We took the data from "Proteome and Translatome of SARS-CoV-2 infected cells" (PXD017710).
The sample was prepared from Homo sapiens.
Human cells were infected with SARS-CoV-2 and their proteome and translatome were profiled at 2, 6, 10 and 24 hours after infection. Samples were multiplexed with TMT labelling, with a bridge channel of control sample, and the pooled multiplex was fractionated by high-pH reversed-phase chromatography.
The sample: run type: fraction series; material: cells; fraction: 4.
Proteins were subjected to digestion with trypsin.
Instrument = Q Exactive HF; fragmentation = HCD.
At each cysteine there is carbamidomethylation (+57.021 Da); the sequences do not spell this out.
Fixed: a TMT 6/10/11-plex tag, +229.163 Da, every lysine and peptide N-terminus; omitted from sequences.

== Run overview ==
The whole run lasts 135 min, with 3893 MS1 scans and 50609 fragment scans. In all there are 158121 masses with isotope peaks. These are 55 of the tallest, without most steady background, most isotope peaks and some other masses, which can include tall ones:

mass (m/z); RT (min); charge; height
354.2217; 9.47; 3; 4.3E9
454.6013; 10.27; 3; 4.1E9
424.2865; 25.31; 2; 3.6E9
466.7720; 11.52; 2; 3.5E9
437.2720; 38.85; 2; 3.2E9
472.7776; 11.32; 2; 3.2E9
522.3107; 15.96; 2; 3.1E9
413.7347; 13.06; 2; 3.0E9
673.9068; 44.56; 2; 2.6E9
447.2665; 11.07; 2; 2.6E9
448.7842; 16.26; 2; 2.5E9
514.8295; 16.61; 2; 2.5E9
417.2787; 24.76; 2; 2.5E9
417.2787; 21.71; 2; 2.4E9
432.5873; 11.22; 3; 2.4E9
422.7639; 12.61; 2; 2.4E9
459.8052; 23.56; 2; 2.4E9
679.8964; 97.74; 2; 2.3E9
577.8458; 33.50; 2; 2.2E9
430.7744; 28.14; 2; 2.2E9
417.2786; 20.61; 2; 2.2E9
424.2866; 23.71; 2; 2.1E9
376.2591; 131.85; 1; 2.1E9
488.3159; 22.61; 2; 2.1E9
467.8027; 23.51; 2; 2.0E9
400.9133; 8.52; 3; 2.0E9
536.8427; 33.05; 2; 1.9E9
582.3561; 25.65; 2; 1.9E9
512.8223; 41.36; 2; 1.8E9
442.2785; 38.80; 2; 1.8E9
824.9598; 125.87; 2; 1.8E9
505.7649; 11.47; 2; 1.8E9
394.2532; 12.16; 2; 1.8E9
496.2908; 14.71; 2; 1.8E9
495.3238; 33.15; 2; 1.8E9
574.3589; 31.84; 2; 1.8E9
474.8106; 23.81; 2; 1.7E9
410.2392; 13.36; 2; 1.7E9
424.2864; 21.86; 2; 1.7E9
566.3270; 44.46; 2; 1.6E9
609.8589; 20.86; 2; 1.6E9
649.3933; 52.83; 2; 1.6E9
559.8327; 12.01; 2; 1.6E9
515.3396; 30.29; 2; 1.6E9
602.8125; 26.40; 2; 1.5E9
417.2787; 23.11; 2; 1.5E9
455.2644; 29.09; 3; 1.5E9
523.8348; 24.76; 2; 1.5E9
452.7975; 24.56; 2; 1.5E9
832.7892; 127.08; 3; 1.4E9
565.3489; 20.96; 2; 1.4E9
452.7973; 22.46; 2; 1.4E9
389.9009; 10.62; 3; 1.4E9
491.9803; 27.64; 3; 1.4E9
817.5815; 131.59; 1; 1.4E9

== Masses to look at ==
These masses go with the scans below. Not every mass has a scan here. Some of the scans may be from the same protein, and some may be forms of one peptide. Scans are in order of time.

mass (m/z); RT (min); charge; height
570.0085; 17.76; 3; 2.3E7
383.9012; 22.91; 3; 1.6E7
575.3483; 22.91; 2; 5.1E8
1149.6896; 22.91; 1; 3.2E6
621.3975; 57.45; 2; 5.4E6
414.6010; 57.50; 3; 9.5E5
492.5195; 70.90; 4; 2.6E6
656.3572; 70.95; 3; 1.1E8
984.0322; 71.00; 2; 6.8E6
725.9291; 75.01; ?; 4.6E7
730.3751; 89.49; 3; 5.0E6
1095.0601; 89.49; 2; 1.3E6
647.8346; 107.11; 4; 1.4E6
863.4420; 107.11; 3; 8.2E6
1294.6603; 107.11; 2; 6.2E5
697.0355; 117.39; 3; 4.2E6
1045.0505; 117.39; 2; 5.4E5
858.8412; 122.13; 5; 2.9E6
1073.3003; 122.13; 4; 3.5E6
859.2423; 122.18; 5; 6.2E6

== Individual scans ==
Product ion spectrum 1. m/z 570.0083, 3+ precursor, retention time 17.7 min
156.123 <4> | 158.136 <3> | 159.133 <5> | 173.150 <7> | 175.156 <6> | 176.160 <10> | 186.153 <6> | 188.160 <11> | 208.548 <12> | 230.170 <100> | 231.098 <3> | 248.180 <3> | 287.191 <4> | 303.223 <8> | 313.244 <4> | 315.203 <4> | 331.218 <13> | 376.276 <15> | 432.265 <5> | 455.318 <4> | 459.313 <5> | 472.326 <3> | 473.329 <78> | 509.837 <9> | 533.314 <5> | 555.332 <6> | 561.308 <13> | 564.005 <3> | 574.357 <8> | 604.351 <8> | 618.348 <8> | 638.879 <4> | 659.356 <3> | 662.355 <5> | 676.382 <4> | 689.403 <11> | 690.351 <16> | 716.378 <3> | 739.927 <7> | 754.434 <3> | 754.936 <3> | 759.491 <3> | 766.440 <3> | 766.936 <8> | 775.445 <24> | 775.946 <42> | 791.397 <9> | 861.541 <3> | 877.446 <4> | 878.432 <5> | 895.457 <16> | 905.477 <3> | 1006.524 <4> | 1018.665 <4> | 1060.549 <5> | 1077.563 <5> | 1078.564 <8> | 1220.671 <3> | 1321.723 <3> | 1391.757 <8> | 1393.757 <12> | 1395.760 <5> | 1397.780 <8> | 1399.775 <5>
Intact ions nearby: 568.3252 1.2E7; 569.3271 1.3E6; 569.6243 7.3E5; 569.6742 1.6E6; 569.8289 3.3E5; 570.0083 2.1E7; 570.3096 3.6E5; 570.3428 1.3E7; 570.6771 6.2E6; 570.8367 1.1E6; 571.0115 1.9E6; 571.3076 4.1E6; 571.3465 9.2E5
Matched peaks:
  376.276 y1 +K
  473.329 y2 +P
  459.313 y4²⁺ +SK
  1018.665 y5 +T
  509.837 y5²⁺
  574.357 y6²⁺ +E
  638.879 y7²⁺ +E
  689.403 y8²⁺ +T
  331.218 b1 +T
  432.265 b2 +T
  561.308 b3 +E
  690.351 b4 +E
  791.397 b5 +T
  878.432 b6 +S
  618.348 b7²⁺ +K
  455.318 y2-H2O
  303.223 a1
  533.314 a3
  662.355 a4
  564.005 parent-H2O³⁺
  230.170 cleaved tag
Leading candidate: TTEETSKPK, probability 99%
Protein: Calpastatin (CAST, P20810)

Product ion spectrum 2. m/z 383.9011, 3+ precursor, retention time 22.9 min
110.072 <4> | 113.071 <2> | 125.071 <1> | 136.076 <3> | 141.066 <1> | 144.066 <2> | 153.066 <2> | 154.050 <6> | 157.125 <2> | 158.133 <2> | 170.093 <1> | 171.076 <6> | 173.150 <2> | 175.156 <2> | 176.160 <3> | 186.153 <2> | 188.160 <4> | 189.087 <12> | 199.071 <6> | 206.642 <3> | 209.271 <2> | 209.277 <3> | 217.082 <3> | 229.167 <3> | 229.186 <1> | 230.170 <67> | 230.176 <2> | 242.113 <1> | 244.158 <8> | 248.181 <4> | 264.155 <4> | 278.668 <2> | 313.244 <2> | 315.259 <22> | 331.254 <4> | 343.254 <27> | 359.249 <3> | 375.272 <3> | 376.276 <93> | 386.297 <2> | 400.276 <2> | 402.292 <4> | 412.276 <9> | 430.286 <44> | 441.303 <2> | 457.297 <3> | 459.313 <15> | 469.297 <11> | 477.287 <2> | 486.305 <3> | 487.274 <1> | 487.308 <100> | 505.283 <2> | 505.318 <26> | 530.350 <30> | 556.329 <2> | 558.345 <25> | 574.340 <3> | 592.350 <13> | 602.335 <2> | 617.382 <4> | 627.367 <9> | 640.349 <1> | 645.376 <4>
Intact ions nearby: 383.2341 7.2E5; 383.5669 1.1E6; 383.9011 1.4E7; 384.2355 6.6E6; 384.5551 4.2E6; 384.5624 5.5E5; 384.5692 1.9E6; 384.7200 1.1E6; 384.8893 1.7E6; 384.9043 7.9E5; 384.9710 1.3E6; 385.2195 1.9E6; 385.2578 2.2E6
Matched peaks:
  376.276 y1 +K
  505.318 y2 +E
  592.350 y3 +S
  343.254 b1 +I
  430.286 b2 +S
  487.308 b3 +G
  558.345 b4 +A
  645.376 b5 +S
  359.249 y1-NH3
  244.158 y2-H2O²⁺
  574.340 y3-H2O
  412.276 b2-H2O
  469.297 b3-H2O
  627.367 b5-H2O
  315.259 a1
  402.292 a2
  459.313 a3
  530.350 a4
  617.382 a5
  189.087 int. SE-CO
  199.071 int. SE-H2O
  217.082 int. SE
  230.170 cleaved tag
Leading candidate: ISGASEK, probability 99%
Protein: Glutamate dehydrogenase 1, mitochondrial (GLUD1, P00367) (or a close relative)

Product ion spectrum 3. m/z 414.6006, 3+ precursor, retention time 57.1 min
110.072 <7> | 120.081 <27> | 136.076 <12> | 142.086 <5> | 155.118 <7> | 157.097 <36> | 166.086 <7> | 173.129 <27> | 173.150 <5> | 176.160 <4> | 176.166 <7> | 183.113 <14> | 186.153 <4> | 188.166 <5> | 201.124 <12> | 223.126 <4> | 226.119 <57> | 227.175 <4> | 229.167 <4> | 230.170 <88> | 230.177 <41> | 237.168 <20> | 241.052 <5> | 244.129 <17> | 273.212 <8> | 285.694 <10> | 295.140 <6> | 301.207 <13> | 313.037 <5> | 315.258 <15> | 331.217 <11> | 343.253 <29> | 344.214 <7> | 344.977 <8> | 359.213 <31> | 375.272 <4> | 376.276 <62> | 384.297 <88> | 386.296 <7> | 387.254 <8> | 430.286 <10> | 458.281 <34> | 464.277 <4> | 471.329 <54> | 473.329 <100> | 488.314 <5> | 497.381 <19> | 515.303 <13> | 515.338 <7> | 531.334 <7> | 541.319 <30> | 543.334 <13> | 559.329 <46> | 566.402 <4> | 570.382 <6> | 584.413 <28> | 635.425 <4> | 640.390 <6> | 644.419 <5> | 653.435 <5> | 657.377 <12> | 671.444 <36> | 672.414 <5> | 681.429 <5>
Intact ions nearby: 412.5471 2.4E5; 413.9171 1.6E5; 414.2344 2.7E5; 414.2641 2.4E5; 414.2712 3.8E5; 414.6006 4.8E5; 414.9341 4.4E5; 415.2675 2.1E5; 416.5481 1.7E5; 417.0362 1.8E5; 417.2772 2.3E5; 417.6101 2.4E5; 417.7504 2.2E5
Matched peaks:
  376.276 y1 +K
  473.329 y2 +P
  237.168 y2²⁺
  570.382 y3 +P
  285.694 y3²⁺
  359.213 b1 +E
  458.281 b2 +V
  559.329 b3 +T
  672.414 b4 +I
  541.319 b3-H2O
  331.217 a1
  430.286 a2
  531.334 a3
  644.419 a4
  230.170 cleaved tag
Leading candidate: EVTIPPK, probability 98%
Protein: Calpastatin (CAST, P20810)

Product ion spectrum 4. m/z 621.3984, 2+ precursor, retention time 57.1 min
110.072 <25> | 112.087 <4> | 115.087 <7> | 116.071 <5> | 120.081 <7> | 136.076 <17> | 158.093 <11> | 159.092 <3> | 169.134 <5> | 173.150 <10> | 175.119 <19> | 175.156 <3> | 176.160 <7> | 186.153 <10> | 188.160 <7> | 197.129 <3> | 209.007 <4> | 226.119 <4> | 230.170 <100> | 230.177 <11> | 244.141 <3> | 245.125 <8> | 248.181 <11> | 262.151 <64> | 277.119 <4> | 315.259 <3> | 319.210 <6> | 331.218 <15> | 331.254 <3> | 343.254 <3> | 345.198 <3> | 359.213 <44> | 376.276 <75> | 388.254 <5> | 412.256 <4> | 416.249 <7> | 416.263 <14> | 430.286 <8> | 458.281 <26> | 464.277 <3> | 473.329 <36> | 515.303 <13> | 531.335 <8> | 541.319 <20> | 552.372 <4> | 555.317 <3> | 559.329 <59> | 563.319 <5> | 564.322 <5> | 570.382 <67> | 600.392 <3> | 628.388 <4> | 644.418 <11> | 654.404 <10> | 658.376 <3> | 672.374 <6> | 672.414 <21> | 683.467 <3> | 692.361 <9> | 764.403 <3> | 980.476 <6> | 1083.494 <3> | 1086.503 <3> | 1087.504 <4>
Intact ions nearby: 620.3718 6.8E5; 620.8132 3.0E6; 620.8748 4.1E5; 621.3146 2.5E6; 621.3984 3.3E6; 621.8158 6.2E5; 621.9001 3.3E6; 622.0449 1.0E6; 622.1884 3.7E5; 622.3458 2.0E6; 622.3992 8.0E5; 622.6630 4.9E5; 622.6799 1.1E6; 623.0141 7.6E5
The same neutral mass as scan 3, at another charge and at about the same time. The peaks in common include scan 3's b1, b2, b3, b4, y1, y2 and y3.
Matched peaks:
  376.276 y1 +K
  473.329 y2 +P
  570.382 y3 +P
  683.467 y4 +I
  359.213 b1 +E
  458.281 b2 +V
  559.329 b3 +T
  672.414 b4 +I
  552.372 y3-H2O
  541.319 b3-H2O
  654.404 b4-H2O
  331.218 a1
  430.286 a2
  531.335 a3
  644.418 a4
  230.170 cleaved tag
Leading candidate: EVTIPPK, probability 98%
Protein: Calpastatin (CAST, P20810)

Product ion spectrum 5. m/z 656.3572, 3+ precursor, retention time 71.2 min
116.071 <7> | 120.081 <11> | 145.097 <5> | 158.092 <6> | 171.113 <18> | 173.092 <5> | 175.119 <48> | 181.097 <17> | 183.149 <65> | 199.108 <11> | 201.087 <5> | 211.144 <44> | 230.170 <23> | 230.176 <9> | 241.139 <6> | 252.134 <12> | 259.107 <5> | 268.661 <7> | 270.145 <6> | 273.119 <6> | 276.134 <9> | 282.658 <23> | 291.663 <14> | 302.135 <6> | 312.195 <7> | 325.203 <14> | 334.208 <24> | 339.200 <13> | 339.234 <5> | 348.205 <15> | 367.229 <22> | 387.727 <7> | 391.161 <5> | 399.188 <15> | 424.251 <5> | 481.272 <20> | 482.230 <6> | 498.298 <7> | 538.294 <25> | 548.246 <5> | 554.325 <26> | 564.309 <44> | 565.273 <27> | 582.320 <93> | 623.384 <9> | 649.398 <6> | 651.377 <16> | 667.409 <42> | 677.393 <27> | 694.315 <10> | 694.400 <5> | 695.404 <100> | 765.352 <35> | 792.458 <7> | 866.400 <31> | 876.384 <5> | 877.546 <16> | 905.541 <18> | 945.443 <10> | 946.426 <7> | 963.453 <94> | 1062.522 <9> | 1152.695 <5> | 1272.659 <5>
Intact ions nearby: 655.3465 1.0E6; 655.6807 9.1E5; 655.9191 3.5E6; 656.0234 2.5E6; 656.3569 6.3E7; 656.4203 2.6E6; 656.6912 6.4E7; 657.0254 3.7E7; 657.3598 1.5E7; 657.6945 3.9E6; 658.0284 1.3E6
Matched peaks:
  175.119 y1 +R
  565.273 y4 +FQD
  694.315 y5 +E
  765.352 y6 +A
  866.400 y7 +T
  963.453 y8 +P
  482.230 y8²⁺
  1062.522 y9 +V
  1272.659 y11 +PI
  367.229 b1 +H
  424.251 b2 +G
  481.272 b3 +G
  241.139 b3²⁺
  582.320 b4 +T
  291.663 b4²⁺
  695.404 b5 +I
  348.205 b5²⁺
  792.458 b6 +P
  905.541 b7 +I
  158.092 y1-NH3
  273.119 y2-NH3
  548.246 y4-NH3
  945.443 y8-H2O
  946.426 y8-NH3
  564.309 b4-H2O
  282.658 b4-H2O²⁺
  677.393 b5-H2O
  339.200 b5-H2O²⁺
  387.727 b6-H2O²⁺
  339.234 a1
  554.325 a4
  667.409 a5
  877.546 a7
  145.097 int. TA-CO
  171.113 int. PT-CO
  173.092 int. TA
  181.097 int. PT-H2O
  183.149 int. IP-CO
  199.108 int. PT
  201.087 int. AE
  211.144 int. IP
  252.134 int. PTA-H2O
  270.145 int. PTA
  276.134 int. FQ
  302.135 int. TAE
  391.161 int. FQD
  399.188 int. PTAE
  120.081 imm F
  230.170 cleaved tag
Leading candidate: HGGTIPIVPTAEFQDR, probability 99%
Protein: Glutamate dehydrogenase 1, mitochondrial (GLUD1, P00367)

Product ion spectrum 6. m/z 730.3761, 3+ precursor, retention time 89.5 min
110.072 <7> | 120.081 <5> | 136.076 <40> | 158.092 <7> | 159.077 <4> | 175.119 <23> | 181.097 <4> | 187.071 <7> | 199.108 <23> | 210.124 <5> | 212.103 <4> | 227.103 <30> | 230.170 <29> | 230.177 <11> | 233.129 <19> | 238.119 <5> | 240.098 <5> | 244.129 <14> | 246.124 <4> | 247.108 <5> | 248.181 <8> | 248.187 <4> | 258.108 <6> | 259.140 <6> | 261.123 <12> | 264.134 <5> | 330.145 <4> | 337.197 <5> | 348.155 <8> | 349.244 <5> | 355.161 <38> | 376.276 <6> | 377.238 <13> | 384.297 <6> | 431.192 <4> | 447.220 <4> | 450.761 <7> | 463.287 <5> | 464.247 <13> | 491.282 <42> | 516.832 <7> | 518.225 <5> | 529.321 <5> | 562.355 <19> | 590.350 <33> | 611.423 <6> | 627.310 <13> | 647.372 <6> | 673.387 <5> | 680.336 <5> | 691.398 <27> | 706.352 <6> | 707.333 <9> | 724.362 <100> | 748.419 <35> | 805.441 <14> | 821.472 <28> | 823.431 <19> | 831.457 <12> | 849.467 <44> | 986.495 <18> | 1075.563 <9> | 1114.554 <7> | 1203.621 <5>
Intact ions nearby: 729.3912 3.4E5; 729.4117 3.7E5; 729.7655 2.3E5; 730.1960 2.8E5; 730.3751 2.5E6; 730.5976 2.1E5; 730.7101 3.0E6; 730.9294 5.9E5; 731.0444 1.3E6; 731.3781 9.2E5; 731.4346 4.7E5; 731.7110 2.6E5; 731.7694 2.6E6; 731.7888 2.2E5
Matched peaks:
  175.119 y1 +R
  464.247 y4 +STT
  627.310 y5 +Y
  724.362 y6 +P
  823.431 y7 +V
  986.495 y8 +Y
  1114.554 y9 +Q
  377.238 b1 +F
  491.282 b2 +N
  590.350 b3 +V
  691.398 b4 +T
  748.419 b5 +G
  849.467 b6 +T
  1075.563 b8 +PE
  1203.621 b9 +Q
  158.092 y1-NH3
  259.140 y2-NH3
  447.220 y4-NH3
  706.352 y6-H2O
  707.333 y6-NH3
  673.387 b4-H2O
  831.457 b6-H2O
  349.244 a1
  463.287 a2
  562.355 a3
  821.472 a6
  159.077 int. TG
  181.097 int. TP-H2O
  199.108 int. TP
  227.103 int. PE
  233.129 int. PY-CO
  240.098 int. EQ-H2O
  258.108 int. EQ
  261.123 int. PY
  330.145 int. PYS-H2O
  348.155 int. PYS
  355.161 int. PEQ
  518.225 int. PEQY
  120.081 imm F
  136.076 imm Y
  230.170 cleaved tag
Leading candidate: FNVTGTPEQYVPYSTTR, probability 99%
Protein: NADH dehydrogenase [ubiquinone] 1 alpha subcomplex subunit 12 (NDUFA12, Q9UI09)

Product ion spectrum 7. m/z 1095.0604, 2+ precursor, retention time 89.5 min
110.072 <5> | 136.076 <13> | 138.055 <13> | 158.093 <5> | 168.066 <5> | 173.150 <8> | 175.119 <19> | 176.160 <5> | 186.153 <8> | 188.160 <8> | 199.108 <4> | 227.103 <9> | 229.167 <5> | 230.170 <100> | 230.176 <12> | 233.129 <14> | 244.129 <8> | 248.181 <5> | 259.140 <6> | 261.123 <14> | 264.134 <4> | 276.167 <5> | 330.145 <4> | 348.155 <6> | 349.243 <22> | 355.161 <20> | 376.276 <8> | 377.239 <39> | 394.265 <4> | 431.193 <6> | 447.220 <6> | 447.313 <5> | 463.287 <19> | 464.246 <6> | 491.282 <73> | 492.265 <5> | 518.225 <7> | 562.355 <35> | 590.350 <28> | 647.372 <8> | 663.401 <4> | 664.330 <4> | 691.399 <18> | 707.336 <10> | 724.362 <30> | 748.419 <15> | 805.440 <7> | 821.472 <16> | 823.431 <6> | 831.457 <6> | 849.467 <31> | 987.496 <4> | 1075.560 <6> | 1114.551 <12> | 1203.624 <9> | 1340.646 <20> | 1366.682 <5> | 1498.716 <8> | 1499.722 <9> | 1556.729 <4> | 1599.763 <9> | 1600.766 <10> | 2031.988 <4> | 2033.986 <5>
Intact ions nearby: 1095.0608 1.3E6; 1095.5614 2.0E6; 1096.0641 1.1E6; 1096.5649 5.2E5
The same neutral mass as scan 6, in a different charge state and at about the same time. The peaks in common include scan 6's b6, b8, b9, y1, y4, y6, y7 and y9.
Matched peaks:
  175.119 y1 +R
  276.167 y2 +T
  464.246 y4 +ST
  724.362 y6 +PY
  823.431 y7 +V
  1114.551 y9 +QY
  1340.646 y11 +PE
  1498.716 y13 +GT
  1599.763 y14 +T
  377.239 b1 +F
  491.282 b2 +N
  590.350 b3 +V
  691.399 b4 +T
  748.419 b5 +G
  849.467 b6 +T
  1075.560 b8 +PE
  1203.624 b9 +Q
  1366.682 b10 +Y
  158.093 y1-NH3
  259.140 y2-NH3
  447.220 y4-NH3
  707.336 y6-NH3
  831.457 b6-H2O
  349.243 a1
  463.287 a2
  562.355 a3
  663.401 a4
  821.472 a6
  199.108 int. TP
  227.103 int. PE
  233.129 int. PY-CO
  261.123 int. PY
  330.145 int. PYS-H2O
  348.155 int. PYS
  355.161 int. PEQ
  518.225 int. PEQY
  136.076 imm Y
  230.170 cleaved tag
  1499.722 y13+i
  1600.766 y14+i
Leading candidate: FNVTGTPEQYVPYSTTR, probability 99%
Protein: NADH dehydrogenase [ubiquinone] 1 alpha subcomplex subunit 12 (NDUFA12, Q9UI09)

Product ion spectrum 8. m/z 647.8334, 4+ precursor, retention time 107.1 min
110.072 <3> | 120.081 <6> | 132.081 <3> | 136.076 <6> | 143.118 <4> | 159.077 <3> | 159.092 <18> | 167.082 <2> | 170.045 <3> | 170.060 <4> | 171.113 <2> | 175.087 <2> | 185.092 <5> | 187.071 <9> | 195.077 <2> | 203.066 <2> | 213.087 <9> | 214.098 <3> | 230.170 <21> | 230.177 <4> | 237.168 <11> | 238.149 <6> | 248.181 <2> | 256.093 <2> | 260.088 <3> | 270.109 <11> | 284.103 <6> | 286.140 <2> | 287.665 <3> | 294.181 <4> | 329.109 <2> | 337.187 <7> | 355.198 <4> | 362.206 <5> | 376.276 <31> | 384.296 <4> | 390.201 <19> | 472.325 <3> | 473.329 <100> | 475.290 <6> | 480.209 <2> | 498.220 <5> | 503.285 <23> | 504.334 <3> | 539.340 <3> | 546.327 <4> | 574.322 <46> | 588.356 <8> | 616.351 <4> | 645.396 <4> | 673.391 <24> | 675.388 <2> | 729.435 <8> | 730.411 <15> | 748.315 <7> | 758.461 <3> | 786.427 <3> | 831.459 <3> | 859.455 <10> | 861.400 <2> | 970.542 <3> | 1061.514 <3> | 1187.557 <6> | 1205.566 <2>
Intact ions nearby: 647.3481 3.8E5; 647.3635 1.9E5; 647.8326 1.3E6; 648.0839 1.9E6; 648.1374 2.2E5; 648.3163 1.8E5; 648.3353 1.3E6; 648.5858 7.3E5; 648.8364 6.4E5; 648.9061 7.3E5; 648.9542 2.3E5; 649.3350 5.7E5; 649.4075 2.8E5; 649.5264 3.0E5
Matched peaks:
  376.276 y1 +K
  473.329 y2 +P
  237.168 y2²⁺
  588.356 y3 +D
  758.461 y5 +GI
  970.542 y7 +PD
  390.201 b1 +C
  503.285 b2 +I
  574.322 b3 +A
  673.391 b4 +V
  730.411 b5 +G
  859.455 b6 +E
  1061.514 b8 +SD
  1205.566 b10 +GS
  1187.557 b10-H2O
  362.206 a1
  475.290 a2
  546.327 a3
  645.396 a4
  831.459 a6
  143.118 int. AV-CO
  159.077 int. GE-CO
  171.113 int. AV
  185.092 int. PD-CO
  187.071 int. GE
  203.066 int. SD
  213.087 int. PD
  260.088 int. SDG
  270.109 int. PDG
  286.140 int. VGE
  498.220 int. PDGID
  159.092 imm W
  230.170 cleaved tag
Leading candidate: CIAVGESDGSIWNPDGIDPK, probability 99%
Protein: Glutamate dehydrogenase 1, mitochondrial (GLUD1, P00367) (or a close relative)

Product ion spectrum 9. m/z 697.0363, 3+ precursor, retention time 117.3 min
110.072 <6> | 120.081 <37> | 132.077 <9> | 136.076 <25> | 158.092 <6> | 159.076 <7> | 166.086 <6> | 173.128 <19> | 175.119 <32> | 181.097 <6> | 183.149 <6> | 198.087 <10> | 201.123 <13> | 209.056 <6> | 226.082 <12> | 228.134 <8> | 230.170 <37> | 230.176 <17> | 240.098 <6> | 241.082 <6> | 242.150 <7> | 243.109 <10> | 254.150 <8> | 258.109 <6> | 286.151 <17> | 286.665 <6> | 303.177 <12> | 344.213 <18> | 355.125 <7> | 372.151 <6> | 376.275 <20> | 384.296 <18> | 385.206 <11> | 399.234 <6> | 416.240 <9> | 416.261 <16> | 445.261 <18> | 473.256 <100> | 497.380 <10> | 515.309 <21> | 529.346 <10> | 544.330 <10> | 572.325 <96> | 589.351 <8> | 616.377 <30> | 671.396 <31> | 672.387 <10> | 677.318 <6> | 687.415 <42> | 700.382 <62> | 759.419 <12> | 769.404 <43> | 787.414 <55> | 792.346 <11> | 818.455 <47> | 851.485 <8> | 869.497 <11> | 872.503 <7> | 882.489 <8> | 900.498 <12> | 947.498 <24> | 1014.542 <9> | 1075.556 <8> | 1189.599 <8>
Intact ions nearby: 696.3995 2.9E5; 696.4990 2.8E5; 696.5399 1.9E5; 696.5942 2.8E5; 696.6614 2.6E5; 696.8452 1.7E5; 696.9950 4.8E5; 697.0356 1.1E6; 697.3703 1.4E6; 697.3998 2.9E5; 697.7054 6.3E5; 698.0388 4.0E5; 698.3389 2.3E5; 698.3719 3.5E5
Matched peaks:
  175.119 y1 +R
  303.177 y2 +Q
  416.261 y3 +L
  529.346 y4 +L
  616.377 y5 +S
  687.415 y6 +A
  818.455 y7 +M
  947.498 y8 +E
  1075.556 y9 +Q
  1189.599 y10 +N
  344.213 b1 +N
  473.256 b2 +E
  572.325 b3 +V
  700.382 b4 +Q
  787.414 b5 +S
  900.498 b6 +L
  1014.542 b7 +N
  158.092 y1-NH3
  286.151 y2-NH3
  399.234 y3-NH3
  769.404 b5-H2O
  882.489 b6-H2O
  445.261 a2
  544.330 a3
  672.387 a4
  759.419 a5
  872.503 a6
  159.076 int. AS
  173.128 int. SL-CO
  201.123 int. SL
  228.134 int. VQ
  240.098 int. QE-H2O
  242.150 int. LQ
  243.109 int. NQ
  258.109 int. QE
  372.151 int. NQE
  230.170 cleaved tag
Leading candidate: NEVQSLNQEMASLLQR, probability 99%
Protein: Golgin subfamily A member 5 (GOLGA5, Q8TBA6)

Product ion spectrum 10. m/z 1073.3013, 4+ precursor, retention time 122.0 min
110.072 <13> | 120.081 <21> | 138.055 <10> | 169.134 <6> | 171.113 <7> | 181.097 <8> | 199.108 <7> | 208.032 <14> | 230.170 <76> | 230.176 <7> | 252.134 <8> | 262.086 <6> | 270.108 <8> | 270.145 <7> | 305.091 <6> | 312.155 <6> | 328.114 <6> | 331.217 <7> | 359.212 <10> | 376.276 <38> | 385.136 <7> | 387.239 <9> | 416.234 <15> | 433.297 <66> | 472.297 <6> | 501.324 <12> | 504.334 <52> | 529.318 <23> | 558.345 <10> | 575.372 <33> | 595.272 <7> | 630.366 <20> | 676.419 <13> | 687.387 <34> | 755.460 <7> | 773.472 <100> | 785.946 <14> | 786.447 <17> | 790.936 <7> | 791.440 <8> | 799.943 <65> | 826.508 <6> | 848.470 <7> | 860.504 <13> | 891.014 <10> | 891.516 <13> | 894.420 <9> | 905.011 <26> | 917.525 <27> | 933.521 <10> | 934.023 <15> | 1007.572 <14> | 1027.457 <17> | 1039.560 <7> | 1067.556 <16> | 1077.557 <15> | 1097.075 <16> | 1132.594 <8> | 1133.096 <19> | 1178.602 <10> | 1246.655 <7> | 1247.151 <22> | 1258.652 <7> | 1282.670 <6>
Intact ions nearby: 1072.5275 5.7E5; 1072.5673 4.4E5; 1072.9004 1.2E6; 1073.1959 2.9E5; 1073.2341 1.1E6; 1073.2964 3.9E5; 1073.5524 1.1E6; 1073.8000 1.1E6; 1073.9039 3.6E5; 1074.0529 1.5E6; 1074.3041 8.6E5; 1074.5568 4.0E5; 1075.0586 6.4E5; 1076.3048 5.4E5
Matched peaks:
  376.276 y1 +K
  433.297 y2 +G
  504.334 y3 +A
  575.372 y4 +A
  676.419 y5 +T
  773.472 y6 +P
  387.239 y6²⁺
  860.504 y7 +S
  917.525 y8 +G
  1077.557 y9 +C
  1178.602 y10 +T
  359.212 b1 +E
  416.234 b2 +G
  529.318 b3 +I
  630.366 b4 +T
  687.387 b5 +G
  1067.556 b9
  799.943 b12²⁺ +SSK
  848.470 b13²⁺ +P
  905.011 b14²⁺ +I
  933.521 b15²⁺ +G
  1039.560 b17²⁺ +PD
  1097.075 b18²⁺ +D
  1132.594 b19²⁺ +A
  1246.655 b21²⁺ +ID
  558.345 y4-NH3
  755.460 y6-H2O
  790.936 b12-H2O²⁺
  331.217 a1
  501.324 a3
  171.113 int. GI
  181.097 int. PT-H2O
  199.108 int. PT
  252.134 int. GPP
  262.086 int. TC
  270.108 int. GPD
  270.145 int. PTA
  305.091 int. CGS
  328.114 int. PDD
  385.136 int. GPDD
  595.272 int. PIGPDD
  120.081 imm F
  230.170 cleaved tag
  791.440 b12-H2O²⁺+i
  934.023 b15²⁺+i
  1133.096 b19²⁺+i
Leading candidate: EGITGPPADSSKPIGPDDAIDALSSDFTCGSPTAAGK, probability 99%
Protein: Calpastatin (CAST, P20810)

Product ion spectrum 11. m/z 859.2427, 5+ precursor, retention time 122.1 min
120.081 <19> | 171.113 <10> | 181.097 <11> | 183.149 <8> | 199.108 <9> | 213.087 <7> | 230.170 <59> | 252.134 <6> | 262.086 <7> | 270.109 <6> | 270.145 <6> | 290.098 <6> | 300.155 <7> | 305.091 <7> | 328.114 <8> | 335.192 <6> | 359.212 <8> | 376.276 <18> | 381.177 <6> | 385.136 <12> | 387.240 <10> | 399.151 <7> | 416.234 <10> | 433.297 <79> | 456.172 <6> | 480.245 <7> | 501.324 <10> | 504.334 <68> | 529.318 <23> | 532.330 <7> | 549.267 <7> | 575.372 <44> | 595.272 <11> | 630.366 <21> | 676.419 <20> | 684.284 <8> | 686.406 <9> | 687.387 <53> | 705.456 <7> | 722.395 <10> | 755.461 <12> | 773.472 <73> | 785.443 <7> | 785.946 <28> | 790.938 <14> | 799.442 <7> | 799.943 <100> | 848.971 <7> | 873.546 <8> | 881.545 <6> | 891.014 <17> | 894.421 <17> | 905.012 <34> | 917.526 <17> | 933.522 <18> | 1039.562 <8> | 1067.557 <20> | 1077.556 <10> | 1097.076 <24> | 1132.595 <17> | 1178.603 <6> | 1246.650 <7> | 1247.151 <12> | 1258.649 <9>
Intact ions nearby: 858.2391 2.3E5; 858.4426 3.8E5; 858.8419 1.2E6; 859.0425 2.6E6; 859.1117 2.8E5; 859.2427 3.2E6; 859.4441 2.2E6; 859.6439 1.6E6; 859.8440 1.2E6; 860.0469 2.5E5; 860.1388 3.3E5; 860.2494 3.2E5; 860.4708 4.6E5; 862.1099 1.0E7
Matched peaks:
  376.276 y1 +K
  433.297 y2 +G
  504.334 y3 +A
  575.372 y4 +A
  676.419 y5 +T
  773.472 y6 +P
  387.240 y6²⁺
  917.526 y8 +GS
  1077.556 y9 +C
  1178.603 y10 +T
  359.212 b1 +E
  416.234 b2 +G
  529.318 b3 +I
  630.366 b4 +T
  687.387 b5 +G
  1067.557 b9
  799.943 b12²⁺ +SSK
  905.012 b14²⁺ +PI
  933.522 b15²⁺ +G
  1039.562 b17²⁺ +PD
  1097.076 b18²⁺ +D
  1132.595 b19²⁺ +A
  1246.650 b21²⁺ +ID
  755.461 y6-H2O
  790.938 b12-H2O²⁺
  501.324 a3
  171.113 int. GI
  181.097 int. PT-H2O
  199.108 int. PT
  213.087 int. PD
  252.134 int. GPP
  262.086 int. TC
  270.109 int. GPD
  270.145 int. PTA
  290.098 int. DSS
  300.155 int. DAI
  305.091 int. CGS
  328.114 int. PDD
  381.177 int. PPAD
  385.136 int. GPDD
  399.151 int. PDDA
  480.245 int. PIGPD
  532.330 int. SSK
  595.272 int. PIGPDD
  120.081 imm F
  230.170 cleaved tag
  1247.151 b21²⁺+i
Leading candidate: EGITGPPADSSKPIGPDDAIDALSSDFTCGSPTAAGK with an M+2 precursor, probability 99%
Protein: Calpastatin (CAST, P20810)

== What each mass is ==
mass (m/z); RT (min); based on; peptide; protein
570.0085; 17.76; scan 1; TTEETSKPK; CAST
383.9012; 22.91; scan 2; ISGASEK; GLUD1 (or a close relative)
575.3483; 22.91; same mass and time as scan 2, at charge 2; ISGASEK; GLUD1 (or a close relative)
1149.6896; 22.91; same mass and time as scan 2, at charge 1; ISGASEK; GLUD1 (or a close relative)
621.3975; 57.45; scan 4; EVTIPPK; CAST
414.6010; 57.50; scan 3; EVTIPPK; CAST
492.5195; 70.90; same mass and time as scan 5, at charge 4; HGGTIPIVPTAEFQDR; GLUD1
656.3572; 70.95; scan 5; HGGTIPIVPTAEFQDR; GLUD1
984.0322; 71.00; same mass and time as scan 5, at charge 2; HGGTIPIVPTAEFQDR; GLUD1
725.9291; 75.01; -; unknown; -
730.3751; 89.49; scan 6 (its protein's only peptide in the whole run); FNVTGTPEQYVPYSTTR; NDUFA12 (rests on one peptide)
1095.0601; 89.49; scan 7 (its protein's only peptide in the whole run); FNVTGTPEQYVPYSTTR; NDUFA12 (rests on one peptide)
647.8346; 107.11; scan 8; CIAVGESDGSIWNPDGIDPK; GLUD1 (or a close relative)
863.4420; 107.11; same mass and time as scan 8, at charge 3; CIAVGESDGSIWNPDGIDPK; GLUD1 (or a close relative)
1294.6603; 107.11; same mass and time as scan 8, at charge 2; CIAVGESDGSIWNPDGIDPK; GLUD1 (or a close relative)
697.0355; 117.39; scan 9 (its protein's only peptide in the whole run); NEVQSLNQEMASLLQR; GOLGA5 (rests on one peptide)
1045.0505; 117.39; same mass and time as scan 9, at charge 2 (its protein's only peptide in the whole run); NEVQSLNQEMASLLQR; GOLGA5 (rests on one peptide)
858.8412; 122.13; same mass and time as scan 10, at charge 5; EGITGPPADSSKPIGPDDAIDALSSDFTCGSPTAAGK; CAST
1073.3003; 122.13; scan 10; EGITGPPADSSKPIGPDDAIDALSSDFTCGSPTAAGK; CAST
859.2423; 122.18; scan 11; EGITGPPADSSKPIGPDDAIDALSSDFTCGSPTAAGK with an M+2 precursor; CAST

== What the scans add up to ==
- Scans 1, 3, 4, 10 and 11: 3 peptides of Calpastatin (CAST, P20810). These scans cover residues 198-204, 213-249 and 698-706 of its 708 residues.
- Scans 2, 5 and 8: 3 peptides of Glutamate dehydrogenase 1, mitochondrial (GLUD1, P00367). These scans cover residues 327-346 and 481-503 of its 558 residues. 2 of the peptides could also come from a close relative.